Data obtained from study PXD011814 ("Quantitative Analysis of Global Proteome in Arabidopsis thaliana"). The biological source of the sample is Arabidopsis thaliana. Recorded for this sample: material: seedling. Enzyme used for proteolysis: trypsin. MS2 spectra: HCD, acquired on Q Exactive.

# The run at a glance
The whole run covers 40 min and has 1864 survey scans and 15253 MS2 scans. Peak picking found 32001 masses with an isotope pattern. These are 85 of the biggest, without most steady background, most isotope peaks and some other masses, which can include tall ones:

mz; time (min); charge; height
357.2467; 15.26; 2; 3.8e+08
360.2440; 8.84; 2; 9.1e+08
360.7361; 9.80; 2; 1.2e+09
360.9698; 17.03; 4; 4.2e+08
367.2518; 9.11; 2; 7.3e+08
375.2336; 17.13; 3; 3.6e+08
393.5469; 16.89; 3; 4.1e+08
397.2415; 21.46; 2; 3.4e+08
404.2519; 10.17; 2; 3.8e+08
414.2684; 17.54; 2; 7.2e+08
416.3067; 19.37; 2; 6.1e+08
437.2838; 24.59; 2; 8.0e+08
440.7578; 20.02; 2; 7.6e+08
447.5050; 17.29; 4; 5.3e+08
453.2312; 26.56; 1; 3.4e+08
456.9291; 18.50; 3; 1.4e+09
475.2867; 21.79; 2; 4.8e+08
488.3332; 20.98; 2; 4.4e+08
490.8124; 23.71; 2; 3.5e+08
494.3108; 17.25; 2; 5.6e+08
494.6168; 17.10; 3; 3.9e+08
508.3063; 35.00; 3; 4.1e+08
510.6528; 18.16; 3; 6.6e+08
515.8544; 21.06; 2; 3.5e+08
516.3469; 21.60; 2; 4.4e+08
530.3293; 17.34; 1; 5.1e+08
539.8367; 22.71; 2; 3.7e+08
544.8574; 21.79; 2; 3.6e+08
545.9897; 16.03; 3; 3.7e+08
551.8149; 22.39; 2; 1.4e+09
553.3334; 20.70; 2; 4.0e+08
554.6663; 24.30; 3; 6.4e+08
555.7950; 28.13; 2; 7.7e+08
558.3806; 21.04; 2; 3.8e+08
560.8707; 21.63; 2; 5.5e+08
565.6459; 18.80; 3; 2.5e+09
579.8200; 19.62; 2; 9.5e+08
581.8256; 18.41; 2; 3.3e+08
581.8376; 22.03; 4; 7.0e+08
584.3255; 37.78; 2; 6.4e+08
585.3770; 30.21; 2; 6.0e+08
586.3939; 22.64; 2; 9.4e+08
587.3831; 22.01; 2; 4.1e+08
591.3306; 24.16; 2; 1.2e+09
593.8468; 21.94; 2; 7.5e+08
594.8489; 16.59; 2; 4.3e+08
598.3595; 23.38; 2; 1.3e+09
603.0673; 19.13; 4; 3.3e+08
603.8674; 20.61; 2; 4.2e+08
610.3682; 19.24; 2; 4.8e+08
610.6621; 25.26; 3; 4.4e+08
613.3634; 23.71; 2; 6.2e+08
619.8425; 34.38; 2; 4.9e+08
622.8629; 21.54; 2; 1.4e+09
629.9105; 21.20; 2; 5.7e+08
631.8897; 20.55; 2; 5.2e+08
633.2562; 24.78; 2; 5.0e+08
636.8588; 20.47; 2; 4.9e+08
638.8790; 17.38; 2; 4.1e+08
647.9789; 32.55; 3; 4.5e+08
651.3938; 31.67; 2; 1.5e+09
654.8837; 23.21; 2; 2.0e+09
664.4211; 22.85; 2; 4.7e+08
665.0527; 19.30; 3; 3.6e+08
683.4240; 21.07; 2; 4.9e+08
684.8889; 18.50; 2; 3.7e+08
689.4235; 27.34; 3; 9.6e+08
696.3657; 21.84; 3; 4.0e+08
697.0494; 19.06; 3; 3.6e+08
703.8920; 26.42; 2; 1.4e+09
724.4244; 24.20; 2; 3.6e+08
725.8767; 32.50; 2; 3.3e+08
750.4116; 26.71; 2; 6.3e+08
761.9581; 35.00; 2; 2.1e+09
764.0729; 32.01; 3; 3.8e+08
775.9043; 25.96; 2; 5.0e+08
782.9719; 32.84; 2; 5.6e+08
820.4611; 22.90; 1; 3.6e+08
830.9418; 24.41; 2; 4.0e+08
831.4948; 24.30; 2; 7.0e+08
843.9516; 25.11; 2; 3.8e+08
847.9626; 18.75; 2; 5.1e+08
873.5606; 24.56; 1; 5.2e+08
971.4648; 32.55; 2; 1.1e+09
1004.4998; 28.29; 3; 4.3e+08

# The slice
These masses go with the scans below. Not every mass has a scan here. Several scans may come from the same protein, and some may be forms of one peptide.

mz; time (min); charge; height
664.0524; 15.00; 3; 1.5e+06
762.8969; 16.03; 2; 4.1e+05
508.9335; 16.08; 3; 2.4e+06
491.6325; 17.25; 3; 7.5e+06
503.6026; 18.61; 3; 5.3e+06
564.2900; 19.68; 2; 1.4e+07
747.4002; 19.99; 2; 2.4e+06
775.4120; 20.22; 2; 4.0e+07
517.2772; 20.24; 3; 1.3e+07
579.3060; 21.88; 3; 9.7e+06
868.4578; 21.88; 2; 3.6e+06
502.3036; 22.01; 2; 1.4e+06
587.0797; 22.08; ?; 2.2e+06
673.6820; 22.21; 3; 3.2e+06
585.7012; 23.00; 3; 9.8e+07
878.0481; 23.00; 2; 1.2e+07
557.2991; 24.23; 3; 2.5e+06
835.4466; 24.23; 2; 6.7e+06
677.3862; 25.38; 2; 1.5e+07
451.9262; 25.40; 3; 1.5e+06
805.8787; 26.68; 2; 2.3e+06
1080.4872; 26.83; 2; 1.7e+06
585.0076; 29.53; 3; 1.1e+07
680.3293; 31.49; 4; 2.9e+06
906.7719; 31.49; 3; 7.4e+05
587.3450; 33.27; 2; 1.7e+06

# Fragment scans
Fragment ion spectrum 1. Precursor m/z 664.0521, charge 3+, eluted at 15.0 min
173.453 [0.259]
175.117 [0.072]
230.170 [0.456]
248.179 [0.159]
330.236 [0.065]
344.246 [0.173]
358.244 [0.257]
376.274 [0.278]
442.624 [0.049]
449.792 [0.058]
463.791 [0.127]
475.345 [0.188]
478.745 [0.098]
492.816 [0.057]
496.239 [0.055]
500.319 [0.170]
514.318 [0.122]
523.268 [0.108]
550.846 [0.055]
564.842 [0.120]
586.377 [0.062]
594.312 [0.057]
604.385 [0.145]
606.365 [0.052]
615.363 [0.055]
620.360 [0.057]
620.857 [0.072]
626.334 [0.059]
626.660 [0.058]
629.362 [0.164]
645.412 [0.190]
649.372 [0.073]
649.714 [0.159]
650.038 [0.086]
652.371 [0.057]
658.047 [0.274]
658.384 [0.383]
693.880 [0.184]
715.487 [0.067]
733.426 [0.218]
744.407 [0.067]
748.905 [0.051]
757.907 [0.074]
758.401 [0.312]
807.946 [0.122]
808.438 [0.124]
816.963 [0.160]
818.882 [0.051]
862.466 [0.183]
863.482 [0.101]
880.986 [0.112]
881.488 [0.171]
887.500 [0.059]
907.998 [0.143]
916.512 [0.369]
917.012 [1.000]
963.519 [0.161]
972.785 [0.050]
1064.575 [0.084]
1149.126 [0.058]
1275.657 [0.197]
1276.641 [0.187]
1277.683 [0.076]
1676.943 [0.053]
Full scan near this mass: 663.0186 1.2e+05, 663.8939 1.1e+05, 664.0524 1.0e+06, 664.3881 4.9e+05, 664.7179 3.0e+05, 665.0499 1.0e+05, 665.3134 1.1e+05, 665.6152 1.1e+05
Peak annotations: 376.274 = y1 +K[+229.1629] | 475.345 = y2 +V | 604.385 = y3 +E | 733.426 = y4 +E | 862.466 = y5 +E | 963.519 = y6 +T | 1064.575 = y7 +T | 1275.657 = y9 +PN | 816.963 = y10^2 +K[+229.1629] | 715.487 = b2 +[+229.1629]-QK[+229.1629] | 358.244 = b2^2 | 463.791 = b4^2 +PN | 514.318 = b5^2 +T | 564.842 = b6^2 +T | 629.362 = b7^2 +E | 693.880 = b8^2 +E | 758.401 = b9^2 +E | 807.946 = b10^2 +V | 586.377 = y3-18 | 808.438 = y10-17^2 | 620.360 = b7-18^2 | 620.857 = b7-17^2 | 330.236 = a1 | 658.047 = precursor-18^3 | 658.384 = precursor-17^3 | 230.170 = whole tag
Match: [+229.1629]-QK[+229.1629]PNTTEEEVK[+229.1629]
Confidence: high, 99%
Could also be: none
From: hypothetical protein (AT9943_LOCUS6782, A0A7G2ECG8)

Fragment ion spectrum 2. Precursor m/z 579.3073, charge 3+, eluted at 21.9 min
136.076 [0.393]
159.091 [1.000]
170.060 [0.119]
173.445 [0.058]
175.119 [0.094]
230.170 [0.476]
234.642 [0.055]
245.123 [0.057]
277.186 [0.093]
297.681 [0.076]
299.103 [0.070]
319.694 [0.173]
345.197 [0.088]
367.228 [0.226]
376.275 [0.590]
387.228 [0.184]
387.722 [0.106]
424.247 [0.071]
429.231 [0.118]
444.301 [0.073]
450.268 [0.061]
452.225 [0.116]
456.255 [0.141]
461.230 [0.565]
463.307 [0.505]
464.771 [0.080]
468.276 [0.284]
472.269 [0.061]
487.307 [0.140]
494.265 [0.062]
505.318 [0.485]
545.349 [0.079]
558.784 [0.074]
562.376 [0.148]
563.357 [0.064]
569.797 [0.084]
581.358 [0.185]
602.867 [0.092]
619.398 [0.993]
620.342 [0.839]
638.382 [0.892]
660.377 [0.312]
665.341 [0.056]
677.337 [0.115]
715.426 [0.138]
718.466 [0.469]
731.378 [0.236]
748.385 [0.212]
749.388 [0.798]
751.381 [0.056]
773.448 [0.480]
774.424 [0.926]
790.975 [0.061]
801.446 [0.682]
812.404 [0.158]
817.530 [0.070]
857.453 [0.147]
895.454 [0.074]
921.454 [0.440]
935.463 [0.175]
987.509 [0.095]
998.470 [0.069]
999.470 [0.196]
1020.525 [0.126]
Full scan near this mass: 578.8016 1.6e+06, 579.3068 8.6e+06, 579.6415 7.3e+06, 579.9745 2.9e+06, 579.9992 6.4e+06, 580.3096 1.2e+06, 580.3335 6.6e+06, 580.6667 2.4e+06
Peak annotations: 376.275 = y1 +K[+229.1629] | 505.318 = y2 +E | 620.342 = y3 +D | 749.388 = y4 +E | 935.463 = y5 +W | 367.228 = b1 +[+229.1629]-H | 468.276 = b2 +T | 234.642 = b2^2 | 581.358 = b3 +L | 638.382 = b4 +G | 319.694 = b4^2 | 801.446 = b5 +Y | 494.265 = b6^2 +W | 558.784 = b7^2 +E | 487.307 = y2-18 | 731.378 = y4-18 | 450.268 = b2-18 | 773.448 = a5 | 136.076 = immonium Y | 159.091 = immonium W | 230.170 = whole tag
Match: [+229.1629]-HTLGYWEDEK[+229.1629]
Confidence: high, 99%
Could also be: none
From: Succinate dehydrogenase [ubiquinone] flavoprotein subunit 1, mitochondrial (SDH1-1, O82663)

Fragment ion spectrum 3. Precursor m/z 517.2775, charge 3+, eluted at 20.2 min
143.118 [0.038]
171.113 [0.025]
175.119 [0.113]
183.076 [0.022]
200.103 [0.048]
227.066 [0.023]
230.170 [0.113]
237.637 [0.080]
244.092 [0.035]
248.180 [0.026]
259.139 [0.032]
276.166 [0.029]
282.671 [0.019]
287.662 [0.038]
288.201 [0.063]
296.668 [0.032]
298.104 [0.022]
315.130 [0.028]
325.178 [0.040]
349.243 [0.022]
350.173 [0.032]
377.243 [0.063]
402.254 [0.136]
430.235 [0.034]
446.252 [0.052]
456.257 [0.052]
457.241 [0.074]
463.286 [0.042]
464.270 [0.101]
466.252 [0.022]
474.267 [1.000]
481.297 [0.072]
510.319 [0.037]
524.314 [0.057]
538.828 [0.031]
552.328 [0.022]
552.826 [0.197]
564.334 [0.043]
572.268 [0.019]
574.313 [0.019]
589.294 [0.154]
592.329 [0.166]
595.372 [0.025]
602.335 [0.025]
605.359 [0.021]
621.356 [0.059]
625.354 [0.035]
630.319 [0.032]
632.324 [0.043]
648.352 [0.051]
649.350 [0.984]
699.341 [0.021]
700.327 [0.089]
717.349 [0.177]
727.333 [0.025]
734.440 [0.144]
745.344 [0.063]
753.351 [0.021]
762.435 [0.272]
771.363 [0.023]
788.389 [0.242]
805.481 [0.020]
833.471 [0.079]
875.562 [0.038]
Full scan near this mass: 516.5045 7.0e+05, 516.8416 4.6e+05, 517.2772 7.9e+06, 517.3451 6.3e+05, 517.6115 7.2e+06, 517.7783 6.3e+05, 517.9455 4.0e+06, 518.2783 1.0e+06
Peak annotations: 175.119 = y1 +R | 276.166 = y2 +T | 474.267 = y4 +PT | 237.637 = y4^2 | 589.294 = y5 +D | 717.349 = y6 +Q | 788.389 = y7 +A | 464.270 = b2 +[+229.1629]-FS | 592.329 = b3 +Q | 649.350 = b4 +G | 762.435 = b5 +L | 833.471 = b6 +A | 259.139 = y2-17 | 456.257 = y4-18 | 457.241 = y4-17 | 572.268 = y5-17 | 699.341 = y6-18 | 700.327 = y6-17 | 350.173 = y6-18^2 | 771.363 = y7-17 | 574.313 = b3-18 | 632.324 = b4-17 | 349.243 = a1 | 564.334 = a3 | 621.356 = a4 | 734.440 = a5 | 805.481 = a6 | 143.118 = internal GL-28 | 171.113 = internal GL | 200.103 = internal AQ | 244.092 = internal QD | 315.130 = internal AQD | 230.170 = whole tag
Match: [+229.1629]-FSQGLAQDPTTR
Confidence: high, 99%
Could also be: none
From: Photosystem I P700 chlorophyll a apoprotein A2 (psaB, P56767)

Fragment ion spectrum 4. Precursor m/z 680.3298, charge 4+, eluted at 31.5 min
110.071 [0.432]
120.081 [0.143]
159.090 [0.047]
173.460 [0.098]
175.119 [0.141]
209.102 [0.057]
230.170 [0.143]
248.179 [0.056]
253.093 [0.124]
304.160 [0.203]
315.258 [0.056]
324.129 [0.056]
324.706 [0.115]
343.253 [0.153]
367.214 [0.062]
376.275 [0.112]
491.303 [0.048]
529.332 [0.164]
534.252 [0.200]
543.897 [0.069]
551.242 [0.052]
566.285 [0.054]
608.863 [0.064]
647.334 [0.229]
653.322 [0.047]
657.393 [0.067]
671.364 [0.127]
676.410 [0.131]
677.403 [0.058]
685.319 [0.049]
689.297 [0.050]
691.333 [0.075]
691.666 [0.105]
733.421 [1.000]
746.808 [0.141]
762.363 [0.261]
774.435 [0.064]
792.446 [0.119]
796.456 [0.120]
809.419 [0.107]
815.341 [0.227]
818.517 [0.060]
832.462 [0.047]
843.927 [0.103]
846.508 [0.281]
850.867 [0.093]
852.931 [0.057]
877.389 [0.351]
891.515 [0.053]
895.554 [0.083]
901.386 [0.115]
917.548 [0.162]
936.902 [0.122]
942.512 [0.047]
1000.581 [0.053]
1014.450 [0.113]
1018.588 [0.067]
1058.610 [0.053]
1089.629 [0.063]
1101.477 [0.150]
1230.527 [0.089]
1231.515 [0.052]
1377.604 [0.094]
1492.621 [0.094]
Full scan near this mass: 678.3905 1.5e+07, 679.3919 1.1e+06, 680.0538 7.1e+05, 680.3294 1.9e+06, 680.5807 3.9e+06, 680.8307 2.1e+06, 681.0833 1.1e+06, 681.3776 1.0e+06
Peak annotations: 175.119 = y1 +R | 304.160 = y2 +E | 534.252 = y4 +TE | 647.334 = y5 +I | 762.363 = y6 +D | 877.389 = y7 +D | 1014.450 = y8 +H | 1101.477 = y9 +S | 551.242 = y9^2 | 1230.527 = y10 +E | 1377.604 = y11 +F | 689.297 = y11^2 | 1492.621 = y12 +D | 746.808 = y12^2 | 815.341 = y13^2 +H | 543.897 = y13^3 | 850.867 = y14^2 +A | 901.386 = y15^2 +T | 936.902 = y16^2 +A | 343.253 = b1 +[+229.1629]-I | 529.332 = b2 +W | 676.410 = b3 +F | 733.421 = b4 +G | 846.508 = b5 +I | 917.548 = b6 +A | 1018.588 = b7 +T | 1089.629 = b8 +A | 671.364 = b10^2 +HD | 809.419 = b12^2 +FE | 852.931 = b13^2 +S | 691.333 = b16^3 +HDD | 1000.581 = b7-18 | 843.927 = b13-18^2 | 315.258 = a1 | 818.517 = a5 | 209.102 = internal AH | 253.093 = internal HD | 324.129 = internal AHD | 110.071 = immonium H | 120.081 = immonium F | 159.090 = immonium W | 230.170 = whole tag | 691.666 = b16^3 M+1
Match: [+229.1629]-IWFGIATAHDFESHDDITEER
Confidence: high, 99%
Could also be: none
From: Photosystem I P700 chlorophyll a apoprotein A2 (psaB, P56767)

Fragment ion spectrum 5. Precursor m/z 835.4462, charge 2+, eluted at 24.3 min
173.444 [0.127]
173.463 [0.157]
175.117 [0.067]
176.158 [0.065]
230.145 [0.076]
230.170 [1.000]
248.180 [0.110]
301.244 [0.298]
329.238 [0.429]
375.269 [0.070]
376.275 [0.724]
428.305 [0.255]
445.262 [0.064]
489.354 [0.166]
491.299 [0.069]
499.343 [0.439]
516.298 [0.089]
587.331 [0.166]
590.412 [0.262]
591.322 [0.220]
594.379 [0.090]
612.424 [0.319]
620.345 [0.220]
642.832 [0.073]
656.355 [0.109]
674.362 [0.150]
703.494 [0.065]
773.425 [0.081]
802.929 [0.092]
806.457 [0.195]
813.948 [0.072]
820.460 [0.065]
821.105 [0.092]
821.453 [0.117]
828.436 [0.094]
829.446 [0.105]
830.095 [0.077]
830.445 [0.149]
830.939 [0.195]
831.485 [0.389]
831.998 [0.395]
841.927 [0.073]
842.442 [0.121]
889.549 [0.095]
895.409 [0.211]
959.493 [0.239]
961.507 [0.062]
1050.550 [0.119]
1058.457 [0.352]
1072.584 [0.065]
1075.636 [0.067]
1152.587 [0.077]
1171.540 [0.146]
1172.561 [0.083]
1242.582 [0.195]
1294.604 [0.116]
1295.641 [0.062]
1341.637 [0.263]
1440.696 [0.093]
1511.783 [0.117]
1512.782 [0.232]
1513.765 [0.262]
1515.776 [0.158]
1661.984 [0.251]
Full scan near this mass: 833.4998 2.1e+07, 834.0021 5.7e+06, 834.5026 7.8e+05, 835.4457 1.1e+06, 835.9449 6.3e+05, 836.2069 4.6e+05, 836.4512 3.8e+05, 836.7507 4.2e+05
Peak annotations: 376.275 = y1 +K[+229.1629] | 491.299 = y2 +D | 620.345 = y3 +E | 895.409 = y5 +C[+57.0215]D | 1058.457 = y6 +Y | 1171.540 = y7 +I | 1242.582 = y8 +A | 1341.637 = y9 +V | 329.238 = b1 +[+229.1629]-V | 428.305 = b2 +V | 499.343 = b3 +A | 612.424 = b4 +I | 1050.550 = b7 +YC[+57.0215]D | 1294.604 = b9 +ED | 301.244 = a1 | 230.170 = whole tag
Match: [+229.1629]-VVAIYC[+57.0215]DEDK[+229.1629]
Confidence: high, 99%
Could also be: none
From: T10O22.4 (Q9LM39)

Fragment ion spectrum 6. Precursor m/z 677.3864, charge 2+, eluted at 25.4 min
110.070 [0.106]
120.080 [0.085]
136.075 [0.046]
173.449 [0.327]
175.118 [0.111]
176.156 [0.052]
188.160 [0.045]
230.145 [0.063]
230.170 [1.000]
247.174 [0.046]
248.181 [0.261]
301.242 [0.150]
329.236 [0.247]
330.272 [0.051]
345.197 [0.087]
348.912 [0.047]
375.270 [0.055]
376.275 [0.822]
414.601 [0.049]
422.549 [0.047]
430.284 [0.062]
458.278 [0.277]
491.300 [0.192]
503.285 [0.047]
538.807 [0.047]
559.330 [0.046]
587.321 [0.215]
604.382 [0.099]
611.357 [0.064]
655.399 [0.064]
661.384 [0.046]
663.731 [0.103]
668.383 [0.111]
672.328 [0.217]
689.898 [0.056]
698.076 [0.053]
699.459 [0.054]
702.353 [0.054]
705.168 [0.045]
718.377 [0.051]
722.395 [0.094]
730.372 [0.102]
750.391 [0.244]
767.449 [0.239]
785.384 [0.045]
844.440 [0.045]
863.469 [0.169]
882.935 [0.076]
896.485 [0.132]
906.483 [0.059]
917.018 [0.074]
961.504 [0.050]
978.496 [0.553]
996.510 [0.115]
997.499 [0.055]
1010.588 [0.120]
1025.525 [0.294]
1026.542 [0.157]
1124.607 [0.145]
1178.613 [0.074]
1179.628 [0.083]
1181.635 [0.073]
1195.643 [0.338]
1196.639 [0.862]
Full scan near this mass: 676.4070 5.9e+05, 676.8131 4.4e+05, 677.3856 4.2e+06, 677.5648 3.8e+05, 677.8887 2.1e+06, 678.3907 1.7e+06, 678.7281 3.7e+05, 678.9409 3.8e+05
Peak annotations: 376.275 = y1 +K[+229.1629] | 491.300 = y2 +D | 604.382 = y3 +L | 767.449 = y4 +Y | 896.485 = y5 +E | 1025.525 = y6 +E | 329.236 = b1 +[+229.1629]-V | 458.278 = b2 +E | 587.321 = b3 +E | 750.391 = b4 +Y | 863.469 = b5 +L | 978.496 = b6 +D | 301.242 = a1 | 430.284 = a2 | 559.330 = a3 | 668.383 = precursor-18^2 | 136.075 = immonium Y | 230.170 = whole tag
Match: [+229.1629]-VEEYLDK[+229.1629]
Confidence: high, 99%
Could also be: none
From: Phosphoserine phosphatase, chloroplastic (PSP, O82796)

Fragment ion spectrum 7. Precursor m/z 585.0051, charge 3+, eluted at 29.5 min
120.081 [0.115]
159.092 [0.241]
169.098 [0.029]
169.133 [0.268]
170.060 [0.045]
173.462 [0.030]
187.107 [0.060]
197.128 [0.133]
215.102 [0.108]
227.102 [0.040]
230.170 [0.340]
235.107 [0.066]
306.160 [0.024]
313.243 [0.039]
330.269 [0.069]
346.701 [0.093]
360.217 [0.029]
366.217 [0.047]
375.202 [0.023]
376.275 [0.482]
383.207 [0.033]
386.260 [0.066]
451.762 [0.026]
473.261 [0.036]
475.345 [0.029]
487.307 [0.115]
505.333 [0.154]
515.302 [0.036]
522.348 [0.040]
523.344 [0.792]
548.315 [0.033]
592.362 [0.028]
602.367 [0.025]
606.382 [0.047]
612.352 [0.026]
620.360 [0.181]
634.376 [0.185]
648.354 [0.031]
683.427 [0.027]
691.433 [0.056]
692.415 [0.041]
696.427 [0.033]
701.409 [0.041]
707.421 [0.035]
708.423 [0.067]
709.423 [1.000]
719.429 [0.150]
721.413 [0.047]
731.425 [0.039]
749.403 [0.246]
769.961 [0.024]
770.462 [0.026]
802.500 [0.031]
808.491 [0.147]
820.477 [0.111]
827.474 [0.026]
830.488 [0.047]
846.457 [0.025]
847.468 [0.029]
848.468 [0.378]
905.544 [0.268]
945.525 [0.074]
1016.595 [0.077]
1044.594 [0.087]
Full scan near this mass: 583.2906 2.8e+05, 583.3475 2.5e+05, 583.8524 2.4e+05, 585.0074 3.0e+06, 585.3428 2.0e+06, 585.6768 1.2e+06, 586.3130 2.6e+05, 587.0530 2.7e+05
Peak annotations: 376.275 = y1 +K[+229.1629] | 523.344 = y2 +F | 709.423 = y3 +W | 808.491 = y4 +V | 905.544 = y5 +P | 696.427 = y7^2 +K[+229.1629]E | 769.961 = y8^2 +F | 827.474 = y9^2 +D | 215.102 = b2 +VD | 719.429 = b4 +FK[+229.1629] | 360.217 = b4^2 | 848.468 = b5 +E | 945.525 = b6 +P | 473.261 = b6^2 | 1044.594 = b7 +V | 505.333 = y2-18 | 346.701 = y3-17^2 | 187.107 = a2 | 691.433 = a4 | 820.477 = a5 | 1016.595 = a7 | 169.133 = internal PV-28 | 197.128 = internal PV | 227.102 = internal EP | 383.207 = internal PVW | 487.307 = internal K[+229.1629]E | 620.360 = internal DFK[+229.1629] | 634.376 = internal FK[+229.1629]E | 683.427 = internal K[+229.1629]EPV | 731.425 = internal FK[+229.1629]EP | 749.403 = internal DFK[+229.1629]E | 120.081 = immonium F | 159.092 = immonium W | 230.170 = whole tag | 770.462 = y8^2 M+1
Match: VDFK[+229.1629]EPVWFK[+229.1629]
Confidence: high, 99%
Could also be: none
From: Chlorophyll a-b binding protein 3, chloroplastic (LHCB3, Q9S7M0)

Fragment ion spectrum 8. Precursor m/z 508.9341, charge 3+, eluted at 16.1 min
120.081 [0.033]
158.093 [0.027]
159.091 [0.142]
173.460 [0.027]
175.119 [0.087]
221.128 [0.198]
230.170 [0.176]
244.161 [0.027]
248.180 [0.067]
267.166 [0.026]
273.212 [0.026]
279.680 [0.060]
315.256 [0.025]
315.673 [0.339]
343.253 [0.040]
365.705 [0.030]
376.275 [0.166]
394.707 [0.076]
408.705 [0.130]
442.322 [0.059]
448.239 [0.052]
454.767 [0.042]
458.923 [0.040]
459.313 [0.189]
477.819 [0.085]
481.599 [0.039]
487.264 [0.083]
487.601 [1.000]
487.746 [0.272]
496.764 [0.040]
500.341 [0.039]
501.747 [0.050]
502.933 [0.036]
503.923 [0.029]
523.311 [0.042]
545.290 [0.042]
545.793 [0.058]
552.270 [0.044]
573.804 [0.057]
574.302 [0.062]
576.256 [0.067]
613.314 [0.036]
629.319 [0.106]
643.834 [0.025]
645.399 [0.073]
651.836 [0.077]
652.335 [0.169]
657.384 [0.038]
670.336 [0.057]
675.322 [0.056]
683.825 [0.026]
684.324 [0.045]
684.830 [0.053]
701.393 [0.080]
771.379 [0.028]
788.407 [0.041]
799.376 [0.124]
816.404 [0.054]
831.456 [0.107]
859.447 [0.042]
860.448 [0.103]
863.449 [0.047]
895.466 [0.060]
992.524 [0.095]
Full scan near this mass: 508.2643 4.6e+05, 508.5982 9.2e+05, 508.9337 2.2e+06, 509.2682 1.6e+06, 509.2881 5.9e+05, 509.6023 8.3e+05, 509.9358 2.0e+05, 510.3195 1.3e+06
Peak annotations: 376.275 = y1 +K[+229.1629] | 523.311 = y2 +M[+15.9949] | 315.673 = b3^2 +[+229.1629]-RED | 816.404 = b5 +GE | 408.705 = b5^2 | 501.747 = b6^2 +W | 459.313 = y2-64 | 831.456 = y5-64 | 613.314 = b3-17 | 670.336 = b4-17 | 799.376 = b5-17 | 788.407 = a5 | 487.601 = precursor-64^3 | 502.933 = precursor-18^3 | 159.091 = immonium W | 230.170 = whole tag
Match: [+229.1629]-REDGEWM[+15.9949]K[+229.1629]
Confidence: high, 99%
Could also be: none
From: Succinate dehydrogenase [ubiquinone] flavoprotein subunit 1, mitochondrial (SDH1-1, O82663)

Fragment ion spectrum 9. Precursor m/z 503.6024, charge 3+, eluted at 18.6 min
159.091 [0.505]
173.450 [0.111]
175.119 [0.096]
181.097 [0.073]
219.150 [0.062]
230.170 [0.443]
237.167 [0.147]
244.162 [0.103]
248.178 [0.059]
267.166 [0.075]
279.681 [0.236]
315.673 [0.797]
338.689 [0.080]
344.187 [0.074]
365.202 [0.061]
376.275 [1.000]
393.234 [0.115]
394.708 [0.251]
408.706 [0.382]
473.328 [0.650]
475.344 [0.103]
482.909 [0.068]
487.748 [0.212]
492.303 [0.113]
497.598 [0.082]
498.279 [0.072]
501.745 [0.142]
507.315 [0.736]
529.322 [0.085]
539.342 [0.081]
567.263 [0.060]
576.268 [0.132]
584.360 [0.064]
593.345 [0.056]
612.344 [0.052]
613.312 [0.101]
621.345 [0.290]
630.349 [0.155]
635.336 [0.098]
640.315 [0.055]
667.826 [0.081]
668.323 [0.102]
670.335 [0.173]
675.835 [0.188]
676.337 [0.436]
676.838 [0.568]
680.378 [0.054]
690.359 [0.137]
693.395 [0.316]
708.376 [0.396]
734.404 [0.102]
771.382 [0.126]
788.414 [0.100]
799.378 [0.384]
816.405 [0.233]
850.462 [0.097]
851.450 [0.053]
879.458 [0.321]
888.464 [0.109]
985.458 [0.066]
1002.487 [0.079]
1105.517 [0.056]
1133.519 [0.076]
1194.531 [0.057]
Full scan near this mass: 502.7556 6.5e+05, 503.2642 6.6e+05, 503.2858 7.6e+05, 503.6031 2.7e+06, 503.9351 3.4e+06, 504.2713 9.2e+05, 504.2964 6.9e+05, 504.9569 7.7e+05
Compared with scan 8, the neutral mass is about 16.00 Da lighter. Recurring here: that scan's b3^2, b5, b5^2, b6^2 and y1. Shifted by that mass: scan 8's y2 to 507.315.
Peak annotations: 376.275 = y1 +K[+229.1629] | 507.315 = y2 +M | 693.395 = y3 +W | 879.458 = y5 +GE | 315.673 = b3^2 +[+229.1629]-RED | 344.187 = b4^2 +G | 816.405 = b5 +E | 408.706 = b5^2 | 1002.487 = b6 +W | 501.745 = b6^2 | 1133.519 = b7 +M | 567.263 = b7^2 | 338.689 = y3-17^2 | 1105.517 = y7-18 | 613.312 = b3-17 | 670.335 = b4-17 | 799.378 = b5-17 | 985.458 = b6-17 | 788.414 = a5 | 497.598 = precursor-18^3 | 159.091 = immonium W | 230.170 = whole tag
Match: [+229.1629]-REDGEWMK[+229.1629]
Confidence: high, 99%
Could also be: none
From: Succinate dehydrogenase [ubiquinone] flavoprotein subunit 1, mitochondrial (SDH1-1, O82663)

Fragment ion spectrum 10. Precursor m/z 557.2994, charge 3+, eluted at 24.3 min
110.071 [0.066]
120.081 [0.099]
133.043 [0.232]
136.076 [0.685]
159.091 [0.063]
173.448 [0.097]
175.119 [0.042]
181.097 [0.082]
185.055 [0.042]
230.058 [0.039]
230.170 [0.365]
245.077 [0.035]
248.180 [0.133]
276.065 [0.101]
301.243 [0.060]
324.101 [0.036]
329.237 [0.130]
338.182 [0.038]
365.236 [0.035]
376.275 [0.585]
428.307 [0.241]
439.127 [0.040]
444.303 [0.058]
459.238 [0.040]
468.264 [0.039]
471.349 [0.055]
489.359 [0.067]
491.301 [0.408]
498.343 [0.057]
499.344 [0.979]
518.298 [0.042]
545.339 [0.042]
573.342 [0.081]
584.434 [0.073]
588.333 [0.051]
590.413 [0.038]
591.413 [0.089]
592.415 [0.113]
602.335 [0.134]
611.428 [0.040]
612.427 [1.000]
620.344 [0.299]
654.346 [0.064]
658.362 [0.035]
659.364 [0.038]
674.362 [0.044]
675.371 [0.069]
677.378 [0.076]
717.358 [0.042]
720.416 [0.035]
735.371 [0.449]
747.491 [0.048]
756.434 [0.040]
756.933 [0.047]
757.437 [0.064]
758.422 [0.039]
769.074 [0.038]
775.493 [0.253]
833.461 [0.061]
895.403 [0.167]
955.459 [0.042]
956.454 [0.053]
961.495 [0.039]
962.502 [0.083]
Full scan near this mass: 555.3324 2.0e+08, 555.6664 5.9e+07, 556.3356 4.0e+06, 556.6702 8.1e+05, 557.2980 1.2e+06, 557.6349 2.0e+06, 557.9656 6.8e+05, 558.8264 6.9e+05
Same neutral mass as scan 5, at another charge and at about the same time. Recurring here: that scan's b1, b2, b3, b4, y1, y2, y3 and y5.
Peak annotations: 376.275 = y1 +K[+229.1629] | 491.301 = y2 +D | 620.344 = y3 +E | 735.371 = y4 +D | 895.403 = y5 +C[+57.0215] | 329.237 = b1 +[+229.1629]-V | 428.307 = b2 +V | 499.344 = b3 +A | 612.427 = b4 +I | 775.493 = b5 +Y | 602.335 = y3-18 | 717.358 = y4-18 | 301.243 = a1 | 471.349 = a3 | 584.434 = a4 | 747.491 = a5 | 245.077 = internal DE | 276.065 = internal C[+57.0215]D | 324.101 = internal YC[+57.0215] | 439.127 = internal YC[+57.0215]D | 133.043 = immonium C(cam) | 136.076 = immonium Y | 230.170 = whole tag
Match: [+229.1629]-VVAIYC[+57.0215]DEDK[+229.1629]
Confidence: high, 99%
Could also be: none
From: T10O22.4 (Q9LM39)

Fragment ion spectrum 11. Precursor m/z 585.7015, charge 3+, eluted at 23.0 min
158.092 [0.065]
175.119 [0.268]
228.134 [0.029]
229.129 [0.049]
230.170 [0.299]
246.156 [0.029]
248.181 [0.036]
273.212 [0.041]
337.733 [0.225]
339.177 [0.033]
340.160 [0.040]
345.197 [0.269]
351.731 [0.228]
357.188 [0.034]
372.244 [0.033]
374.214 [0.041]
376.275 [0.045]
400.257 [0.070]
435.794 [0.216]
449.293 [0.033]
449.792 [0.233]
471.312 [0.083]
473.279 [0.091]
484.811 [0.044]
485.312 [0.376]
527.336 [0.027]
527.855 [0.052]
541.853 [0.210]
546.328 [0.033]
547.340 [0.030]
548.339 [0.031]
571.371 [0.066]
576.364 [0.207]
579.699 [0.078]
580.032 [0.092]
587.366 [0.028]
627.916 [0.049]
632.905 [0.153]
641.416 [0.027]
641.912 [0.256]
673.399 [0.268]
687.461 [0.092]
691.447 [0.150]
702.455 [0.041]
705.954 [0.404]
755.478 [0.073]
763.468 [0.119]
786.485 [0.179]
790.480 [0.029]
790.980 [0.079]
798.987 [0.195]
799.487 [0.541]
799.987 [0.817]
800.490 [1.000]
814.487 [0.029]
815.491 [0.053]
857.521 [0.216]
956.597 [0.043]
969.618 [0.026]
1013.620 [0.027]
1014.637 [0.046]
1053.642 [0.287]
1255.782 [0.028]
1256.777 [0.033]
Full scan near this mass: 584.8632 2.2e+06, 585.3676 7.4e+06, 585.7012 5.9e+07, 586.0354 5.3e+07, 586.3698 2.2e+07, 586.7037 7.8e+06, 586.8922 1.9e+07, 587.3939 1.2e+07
Peak annotations: 175.119 = y1 +R | 246.156 = y2 +A | 374.214 = y3 +Q | 473.279 = y4 +V | 673.399 = y6 +SI | 786.485 = y7 +L | 857.521 = y8 +A | 956.597 = y9 +V | 1053.642 = y10 +P | 705.954 = y11^2 +K[+229.1629] | 345.197 = b1 +[+229.1629]-D | 702.455 = b2 +K[+229.1629] | 351.731 = b2^2 | 400.257 = b3^2 +P | 449.792 = b4^2 +V | 969.618 = b5 +A | 485.312 = b5^2 | 541.853 = b6^2 +L | 641.912 = b8^2 +SI | 691.447 = b9^2 +V | 755.478 = b10^2 +Q | 158.092 = y1-17 | 229.129 = y2-17 | 357.188 = y3-17 | 576.364 = b7-18^2 | 632.905 = b8-18^2 | 579.699 = precursor-18^3 | 580.032 = precursor-17^3 | 228.134 = internal VQ | 230.170 = whole tag
Match: [+229.1629]-DK[+229.1629]PVALSIVQAR
Confidence: high, 99%
Could also be: none
From: Photosystem I P700 chlorophyll a apoprotein A2 (psaB, P56767)

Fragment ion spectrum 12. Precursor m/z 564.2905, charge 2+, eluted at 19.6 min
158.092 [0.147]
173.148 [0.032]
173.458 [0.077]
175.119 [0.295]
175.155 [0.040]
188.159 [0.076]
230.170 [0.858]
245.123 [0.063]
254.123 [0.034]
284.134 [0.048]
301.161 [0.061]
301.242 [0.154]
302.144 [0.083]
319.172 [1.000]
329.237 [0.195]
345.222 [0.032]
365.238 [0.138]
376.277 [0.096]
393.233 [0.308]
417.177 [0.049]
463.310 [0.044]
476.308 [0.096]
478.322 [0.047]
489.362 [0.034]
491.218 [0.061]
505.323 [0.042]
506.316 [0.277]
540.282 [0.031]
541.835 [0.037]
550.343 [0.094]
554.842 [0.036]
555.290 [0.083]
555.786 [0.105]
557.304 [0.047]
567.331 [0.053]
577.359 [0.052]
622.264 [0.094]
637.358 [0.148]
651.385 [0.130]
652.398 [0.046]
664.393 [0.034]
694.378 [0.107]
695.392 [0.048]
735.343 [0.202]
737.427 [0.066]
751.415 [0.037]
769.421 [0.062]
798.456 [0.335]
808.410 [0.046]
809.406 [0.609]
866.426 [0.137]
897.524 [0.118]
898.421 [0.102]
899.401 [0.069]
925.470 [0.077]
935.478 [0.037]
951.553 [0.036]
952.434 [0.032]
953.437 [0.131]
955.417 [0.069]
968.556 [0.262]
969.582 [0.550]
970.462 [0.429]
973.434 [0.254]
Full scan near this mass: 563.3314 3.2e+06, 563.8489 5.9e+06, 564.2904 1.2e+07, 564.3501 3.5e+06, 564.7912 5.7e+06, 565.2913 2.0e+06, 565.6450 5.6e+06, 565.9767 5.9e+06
Peak annotations: no ion series assigned
Match: unknown

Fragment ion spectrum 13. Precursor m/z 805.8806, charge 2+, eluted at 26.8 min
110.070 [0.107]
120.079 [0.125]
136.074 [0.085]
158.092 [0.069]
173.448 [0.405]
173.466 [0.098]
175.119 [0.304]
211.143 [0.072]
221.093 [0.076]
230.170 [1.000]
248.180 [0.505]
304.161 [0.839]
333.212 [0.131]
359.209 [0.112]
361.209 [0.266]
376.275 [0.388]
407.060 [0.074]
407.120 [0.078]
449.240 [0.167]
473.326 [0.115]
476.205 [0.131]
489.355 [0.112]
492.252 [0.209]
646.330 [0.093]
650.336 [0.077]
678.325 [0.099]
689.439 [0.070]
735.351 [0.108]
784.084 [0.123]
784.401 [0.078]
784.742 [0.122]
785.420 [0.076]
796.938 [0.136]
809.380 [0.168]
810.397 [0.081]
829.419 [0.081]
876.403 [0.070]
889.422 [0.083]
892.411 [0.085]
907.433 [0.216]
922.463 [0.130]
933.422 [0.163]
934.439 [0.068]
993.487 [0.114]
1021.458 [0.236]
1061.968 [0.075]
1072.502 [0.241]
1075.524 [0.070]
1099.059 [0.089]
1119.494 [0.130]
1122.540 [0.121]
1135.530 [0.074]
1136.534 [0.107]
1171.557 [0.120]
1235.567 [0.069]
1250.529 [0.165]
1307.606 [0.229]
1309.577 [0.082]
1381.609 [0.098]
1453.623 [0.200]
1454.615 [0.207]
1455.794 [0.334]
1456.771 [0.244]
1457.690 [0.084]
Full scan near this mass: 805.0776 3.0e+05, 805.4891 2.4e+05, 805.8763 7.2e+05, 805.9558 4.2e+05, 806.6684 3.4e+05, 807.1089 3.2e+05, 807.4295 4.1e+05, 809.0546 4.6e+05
Peak annotations: 175.119 = y1 +R | 304.161 = y2 +E | 476.205 = y4 +GD | 876.403 = y8 | 933.422 = y9 +G | 1119.494 = y10 +W | 1250.529 = y11 +M | 361.209 = b1 +[+229.1629]-M | 492.252 = b2 +M | 678.325 = b3 +W | 735.351 = b4 +G | 907.433 = b6 +AT | 1135.530 = b8 +VE | 1307.606 = b10 +GD | 158.092 = y1-17 | 889.422 = b6-18 | 333.212 = a1 | 650.336 = a3 | 230.170 = whole tag
Match: [+229.1629]-MMWGATVEGDER
Confidence: high, 99%
Could also be: none
From: Cytochrome P450, family 706, subfamily A, polypeptide 1 (CYP706A1, F4JLY4)

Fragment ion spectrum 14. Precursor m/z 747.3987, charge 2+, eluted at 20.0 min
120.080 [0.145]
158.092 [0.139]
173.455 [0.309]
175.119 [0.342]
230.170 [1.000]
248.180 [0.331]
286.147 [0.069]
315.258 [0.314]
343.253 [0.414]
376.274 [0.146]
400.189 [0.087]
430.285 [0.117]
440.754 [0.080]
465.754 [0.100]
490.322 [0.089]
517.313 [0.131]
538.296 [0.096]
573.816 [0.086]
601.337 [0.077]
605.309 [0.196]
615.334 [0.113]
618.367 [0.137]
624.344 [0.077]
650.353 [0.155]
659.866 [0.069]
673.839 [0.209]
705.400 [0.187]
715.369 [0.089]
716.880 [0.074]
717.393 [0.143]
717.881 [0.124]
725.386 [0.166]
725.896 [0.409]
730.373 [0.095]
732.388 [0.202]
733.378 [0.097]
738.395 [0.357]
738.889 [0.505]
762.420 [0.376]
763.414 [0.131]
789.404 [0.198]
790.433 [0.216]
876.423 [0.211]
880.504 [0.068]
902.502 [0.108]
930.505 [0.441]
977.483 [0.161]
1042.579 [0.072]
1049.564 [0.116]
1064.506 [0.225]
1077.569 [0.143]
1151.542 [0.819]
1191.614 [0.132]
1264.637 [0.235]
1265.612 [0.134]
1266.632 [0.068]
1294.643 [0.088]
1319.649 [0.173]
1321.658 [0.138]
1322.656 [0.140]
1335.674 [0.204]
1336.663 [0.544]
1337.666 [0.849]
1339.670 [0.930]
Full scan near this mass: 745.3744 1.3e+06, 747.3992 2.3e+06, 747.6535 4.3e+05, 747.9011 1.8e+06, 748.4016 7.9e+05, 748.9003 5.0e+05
Peak annotations: 175.119 = y1 +R | 732.388 = y7 | 789.404 = y8 +G | 876.423 = y9 +S | 977.483 = y10 +T | 1064.506 = y11 +S | 1151.542 = y12 +S | 343.253 = b1 +[+229.1629]-L | 430.285 = b2 +S | 517.313 = b3 +S | 618.367 = b4 +T | 705.400 = b5 +S | 762.420 = b6 +G | 930.505 = b8 +PA | 1077.569 = b9 +F | 1191.614 = b10 +N | 158.092 = y1-17 | 286.147 = y3-17 | 400.189 = y4-17 | 315.258 = a1 | 738.395 = precursor-18^2 | 738.889 = precursor-17^2 | 120.080 = immonium F | 230.170 = whole tag
Match: [+229.1629]-LSSTSGPAFNAGR
Confidence: high, 99%
Could also be: none
From: Photosystem I P700 chlorophyll a apoprotein A2 (psaB, P56767)

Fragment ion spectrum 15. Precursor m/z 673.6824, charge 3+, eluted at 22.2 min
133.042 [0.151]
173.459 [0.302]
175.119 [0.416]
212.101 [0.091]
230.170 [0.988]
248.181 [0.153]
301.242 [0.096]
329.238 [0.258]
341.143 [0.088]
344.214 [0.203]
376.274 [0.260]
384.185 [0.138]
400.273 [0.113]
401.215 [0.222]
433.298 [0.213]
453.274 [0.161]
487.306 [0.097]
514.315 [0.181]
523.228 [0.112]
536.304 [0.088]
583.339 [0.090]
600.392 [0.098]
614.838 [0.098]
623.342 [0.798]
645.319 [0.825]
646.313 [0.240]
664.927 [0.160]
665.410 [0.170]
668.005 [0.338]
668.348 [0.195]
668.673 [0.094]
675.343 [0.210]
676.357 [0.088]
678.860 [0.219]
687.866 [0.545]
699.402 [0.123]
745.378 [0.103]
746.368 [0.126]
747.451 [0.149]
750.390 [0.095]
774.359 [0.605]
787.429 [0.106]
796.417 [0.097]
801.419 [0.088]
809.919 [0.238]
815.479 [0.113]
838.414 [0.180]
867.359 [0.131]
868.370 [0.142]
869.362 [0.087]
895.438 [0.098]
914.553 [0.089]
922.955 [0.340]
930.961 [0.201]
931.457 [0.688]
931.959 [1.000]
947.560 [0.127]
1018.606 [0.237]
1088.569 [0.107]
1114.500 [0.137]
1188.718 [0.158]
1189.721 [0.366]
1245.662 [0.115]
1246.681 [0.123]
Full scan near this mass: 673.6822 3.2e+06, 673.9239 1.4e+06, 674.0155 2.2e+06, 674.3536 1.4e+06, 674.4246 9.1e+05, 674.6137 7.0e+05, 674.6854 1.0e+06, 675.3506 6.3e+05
Peak annotations: 175.119 = y1 +R | 401.215 = y3 +PE | 453.274 = y5^2 +FK[+229.1629] | 623.342 = y8^2 +PNE | 687.866 = y9^2 +E | 745.378 = y10^2 +D | 838.414 = y11^2 +W | 344.214 = b1 +[+229.1629]-N | 645.319 = b3 +WD | 774.359 = b4 +E | 1114.500 = b7 +PNE | 809.919 = b9^2 +FK[+229.1629] | 922.955 = b11^2 +PE | 384.185 = y3-17 | 678.860 = y9-18^2 | 746.368 = a4 | 668.005 = precursor-17^3 | 341.143 = internal EPN | 230.170 = whole tag
Match: [+229.1629]-NWDEPNEFK[+229.1629]PER
Confidence: high, 99%
Could also be: none
From: Cytochrome P450, family 706, subfamily A, polypeptide 1 (CYP706A1, F4JLY4)
Probably co-isolated: [+229.1629]-VASLTNVGK[+229.1629]/2 at m/z 673.92, with 376.274 = y1 | 400.273 = b2 | 433.298 = y2 | 487.306 = b3 | 600.392 = b4 | 747.451 = y5 | 815.479 = b6 | 914.553 = b7 | 1018.606 = y8

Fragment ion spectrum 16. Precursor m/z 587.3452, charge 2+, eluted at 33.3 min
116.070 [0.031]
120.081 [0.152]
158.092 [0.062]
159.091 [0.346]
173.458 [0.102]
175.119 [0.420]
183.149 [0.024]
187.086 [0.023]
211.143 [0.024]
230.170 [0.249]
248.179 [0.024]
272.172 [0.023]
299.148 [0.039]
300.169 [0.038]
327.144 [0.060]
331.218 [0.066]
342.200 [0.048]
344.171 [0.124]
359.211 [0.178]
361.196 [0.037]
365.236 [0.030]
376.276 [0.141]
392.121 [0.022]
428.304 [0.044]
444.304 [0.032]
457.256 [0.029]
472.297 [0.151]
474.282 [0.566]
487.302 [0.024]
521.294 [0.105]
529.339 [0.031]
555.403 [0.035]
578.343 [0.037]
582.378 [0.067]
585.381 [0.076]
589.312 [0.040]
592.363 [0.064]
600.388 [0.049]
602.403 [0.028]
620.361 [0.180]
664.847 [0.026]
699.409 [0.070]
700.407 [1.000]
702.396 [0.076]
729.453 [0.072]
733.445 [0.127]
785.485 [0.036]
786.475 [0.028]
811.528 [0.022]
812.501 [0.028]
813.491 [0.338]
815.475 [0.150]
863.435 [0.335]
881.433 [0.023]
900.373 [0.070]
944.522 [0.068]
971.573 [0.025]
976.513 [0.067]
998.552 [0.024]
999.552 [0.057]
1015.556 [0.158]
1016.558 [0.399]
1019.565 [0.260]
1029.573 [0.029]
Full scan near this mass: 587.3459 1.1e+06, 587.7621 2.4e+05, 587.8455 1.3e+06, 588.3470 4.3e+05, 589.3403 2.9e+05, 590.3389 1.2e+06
Peak annotations: 175.119 = y1 +R | 361.196 = y2 +W | 474.282 = y3 +L | 589.312 = y4 +D | 702.396 = y5 +L | 815.475 = y6 +I | 359.211 = b1 +[+229.1629]-E | 472.297 = b2 +I | 585.381 = b3 +L | 700.407 = b4 +D | 813.491 = b5 +L | 158.092 = y1-17 | 344.171 = y2-17 | 457.256 = y3-17 | 331.218 = a1 | 444.304 = a2 | 578.343 = precursor-18^2 | 300.169 = internal LW | 342.200 = internal ILD | 159.091 = immonium W | 230.170 = whole tag
Match: [+229.1629]-EILDLWR
Confidence: high, 99%
Could also be: none
From: Phosphoserine phosphatase, chloroplastic (PSP, O82796)

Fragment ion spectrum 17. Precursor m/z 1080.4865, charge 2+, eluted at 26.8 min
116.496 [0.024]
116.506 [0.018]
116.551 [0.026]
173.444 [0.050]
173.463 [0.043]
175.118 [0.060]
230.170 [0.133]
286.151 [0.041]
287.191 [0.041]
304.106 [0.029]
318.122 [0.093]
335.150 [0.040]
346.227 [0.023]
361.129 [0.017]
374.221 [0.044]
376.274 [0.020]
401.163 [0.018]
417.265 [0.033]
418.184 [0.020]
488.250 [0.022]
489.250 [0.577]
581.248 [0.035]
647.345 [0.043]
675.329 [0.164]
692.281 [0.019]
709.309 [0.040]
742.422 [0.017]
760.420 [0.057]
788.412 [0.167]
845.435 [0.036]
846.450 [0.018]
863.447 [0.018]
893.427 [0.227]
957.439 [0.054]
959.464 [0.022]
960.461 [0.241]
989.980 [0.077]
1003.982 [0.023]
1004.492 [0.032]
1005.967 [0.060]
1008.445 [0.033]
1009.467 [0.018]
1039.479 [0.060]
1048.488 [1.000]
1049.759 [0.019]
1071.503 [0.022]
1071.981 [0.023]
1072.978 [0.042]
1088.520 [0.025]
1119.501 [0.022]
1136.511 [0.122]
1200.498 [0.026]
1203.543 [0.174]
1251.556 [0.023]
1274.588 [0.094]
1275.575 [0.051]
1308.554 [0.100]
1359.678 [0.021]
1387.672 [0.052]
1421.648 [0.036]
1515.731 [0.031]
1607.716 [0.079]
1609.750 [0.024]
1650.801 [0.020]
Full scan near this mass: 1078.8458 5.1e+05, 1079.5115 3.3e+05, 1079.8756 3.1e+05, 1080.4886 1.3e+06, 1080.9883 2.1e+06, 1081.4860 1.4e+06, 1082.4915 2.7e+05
Peak annotations: 175.118 = y1 +R | 335.150 = y2 +C[+57.0215] | 287.191 = b1 +[+229.1629]-G | 374.221 = b2 +S | 489.250 = b3 +D | 675.329 = b4 +W | 788.412 = b5 +L | 845.435 = b6 +G | 960.461 = b7 +D | 1088.520 = b8 +Q | 1203.543 = b9 +D | 1274.588 = b10 +A | 1387.672 = b11 +I | 1515.731 = b12 +Q | 318.122 = y2-17 | 418.184 = y3-64 | 581.248 = y4-64 | 709.309 = y5-64 | 893.427 = y7-64 | 1136.511 = y9-64 | 1308.554 = y11-64 | 1421.648 = y12-64 | 1607.716 = y13-64 | 346.227 = a2 | 760.420 = a5 | 1359.678 = a11 | 1048.488 = precursor-64^2 | 1071.981 = precursor-17^2 | 230.170 = whole tag
Match: [+229.1629]-GSDWLGDQDAIQYM[+15.9949]C[+57.0215]R
Confidence: high, 99%
Could also be: none
From: Succinate dehydrogenase [ubiquinone] flavoprotein subunit 1, mitochondrial (SDH1-1, O82663) (or a close relative)

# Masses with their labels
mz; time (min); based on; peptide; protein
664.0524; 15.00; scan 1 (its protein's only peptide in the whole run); [+229.1629]-QK[+229.1629]PNTTEEEVK[+229.1629]; hypothetical protein (A0A7G2ECG8) (rests on one peptide)
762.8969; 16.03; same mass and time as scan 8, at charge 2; [+229.1629]-REDGEWM[+15.9949]K[+229.1629]; SDH1-1
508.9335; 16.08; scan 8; [+229.1629]-REDGEWM[+15.9949]K[+229.1629]; SDH1-1
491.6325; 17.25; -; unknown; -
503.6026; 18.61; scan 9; [+229.1629]-REDGEWMK[+229.1629]; SDH1-1
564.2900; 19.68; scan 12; unknown; -
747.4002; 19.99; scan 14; [+229.1629]-LSSTSGPAFNAGR; psaB
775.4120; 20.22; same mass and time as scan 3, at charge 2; [+229.1629]-FSQGLAQDPTTR; psaB
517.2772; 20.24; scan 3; [+229.1629]-FSQGLAQDPTTR; psaB
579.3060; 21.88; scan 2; [+229.1629]-HTLGYWEDEK[+229.1629]; SDH1-1
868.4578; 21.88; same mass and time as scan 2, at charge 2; [+229.1629]-HTLGYWEDEK[+229.1629]; SDH1-1
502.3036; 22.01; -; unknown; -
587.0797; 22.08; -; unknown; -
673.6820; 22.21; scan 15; [+229.1629]-NWDEPNEFK[+229.1629]PER; CYP706A1
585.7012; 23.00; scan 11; [+229.1629]-DK[+229.1629]PVALSIVQAR; psaB
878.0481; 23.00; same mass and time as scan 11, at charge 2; [+229.1629]-DK[+229.1629]PVALSIVQAR; psaB
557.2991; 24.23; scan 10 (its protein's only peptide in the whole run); [+229.1629]-VVAIYC[+57.0215]DEDK[+229.1629]; T10O22.4 (Q9LM39) (rests on one peptide)
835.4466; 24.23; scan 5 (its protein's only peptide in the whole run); [+229.1629]-VVAIYC[+57.0215]DEDK[+229.1629]; T10O22.4 (Q9LM39) (rests on one peptide)
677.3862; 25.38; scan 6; [+229.1629]-VEEYLDK[+229.1629]; PSP
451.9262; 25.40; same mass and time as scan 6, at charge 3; [+229.1629]-VEEYLDK[+229.1629]; PSP
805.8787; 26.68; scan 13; [+229.1629]-MMWGATVEGDER; CYP706A1
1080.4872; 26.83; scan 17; [+229.1629]-GSDWLGDQDAIQYM[+15.9949]C[+57.0215]R; SDH1-1 (or a close relative)
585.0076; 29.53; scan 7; VDFK[+229.1629]EPVWFK[+229.1629]; LHCB3
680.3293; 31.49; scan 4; [+229.1629]-IWFGIATAHDFESHDDITEER; psaB
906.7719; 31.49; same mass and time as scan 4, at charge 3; [+229.1629]-IWFGIATAHDFESHDDITEER; psaB
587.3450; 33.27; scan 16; [+229.1629]-EILDLWR; PSP

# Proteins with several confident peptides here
- Scans 2, 8, 9 and 17: 3 peptides of Succinate dehydrogenase [ubiquinone] flavoprotein subunit 1, mitochondrial (SDH1-1, O82663). These scans cover residues 117-132 and 590-607 of its 634 residues. 1 of the peptides could also come from a close relative.
- Scans 3, 4, 11 and 14: 4 peptides of Photosystem I P700 chlorophyll a apoprotein A2 (psaB, P56767). These scans cover residues 8-19, 21-41, 478-490 and 695-706 of its 734 residues.
- Scans 6 and 16: 2 peptides of Phosphoserine phosphatase, chloroplastic (PSP, O82796). These scans cover residues 75-81 and 145-151 of its 295 residues.
- Scans 13 and 15: 2 peptides of Cytochrome P450, family 706, subfamily A, polypeptide 1 (CYP706A1, F4JLY4). These scans cover residues 239-250 and 458-469 of its 557 residues.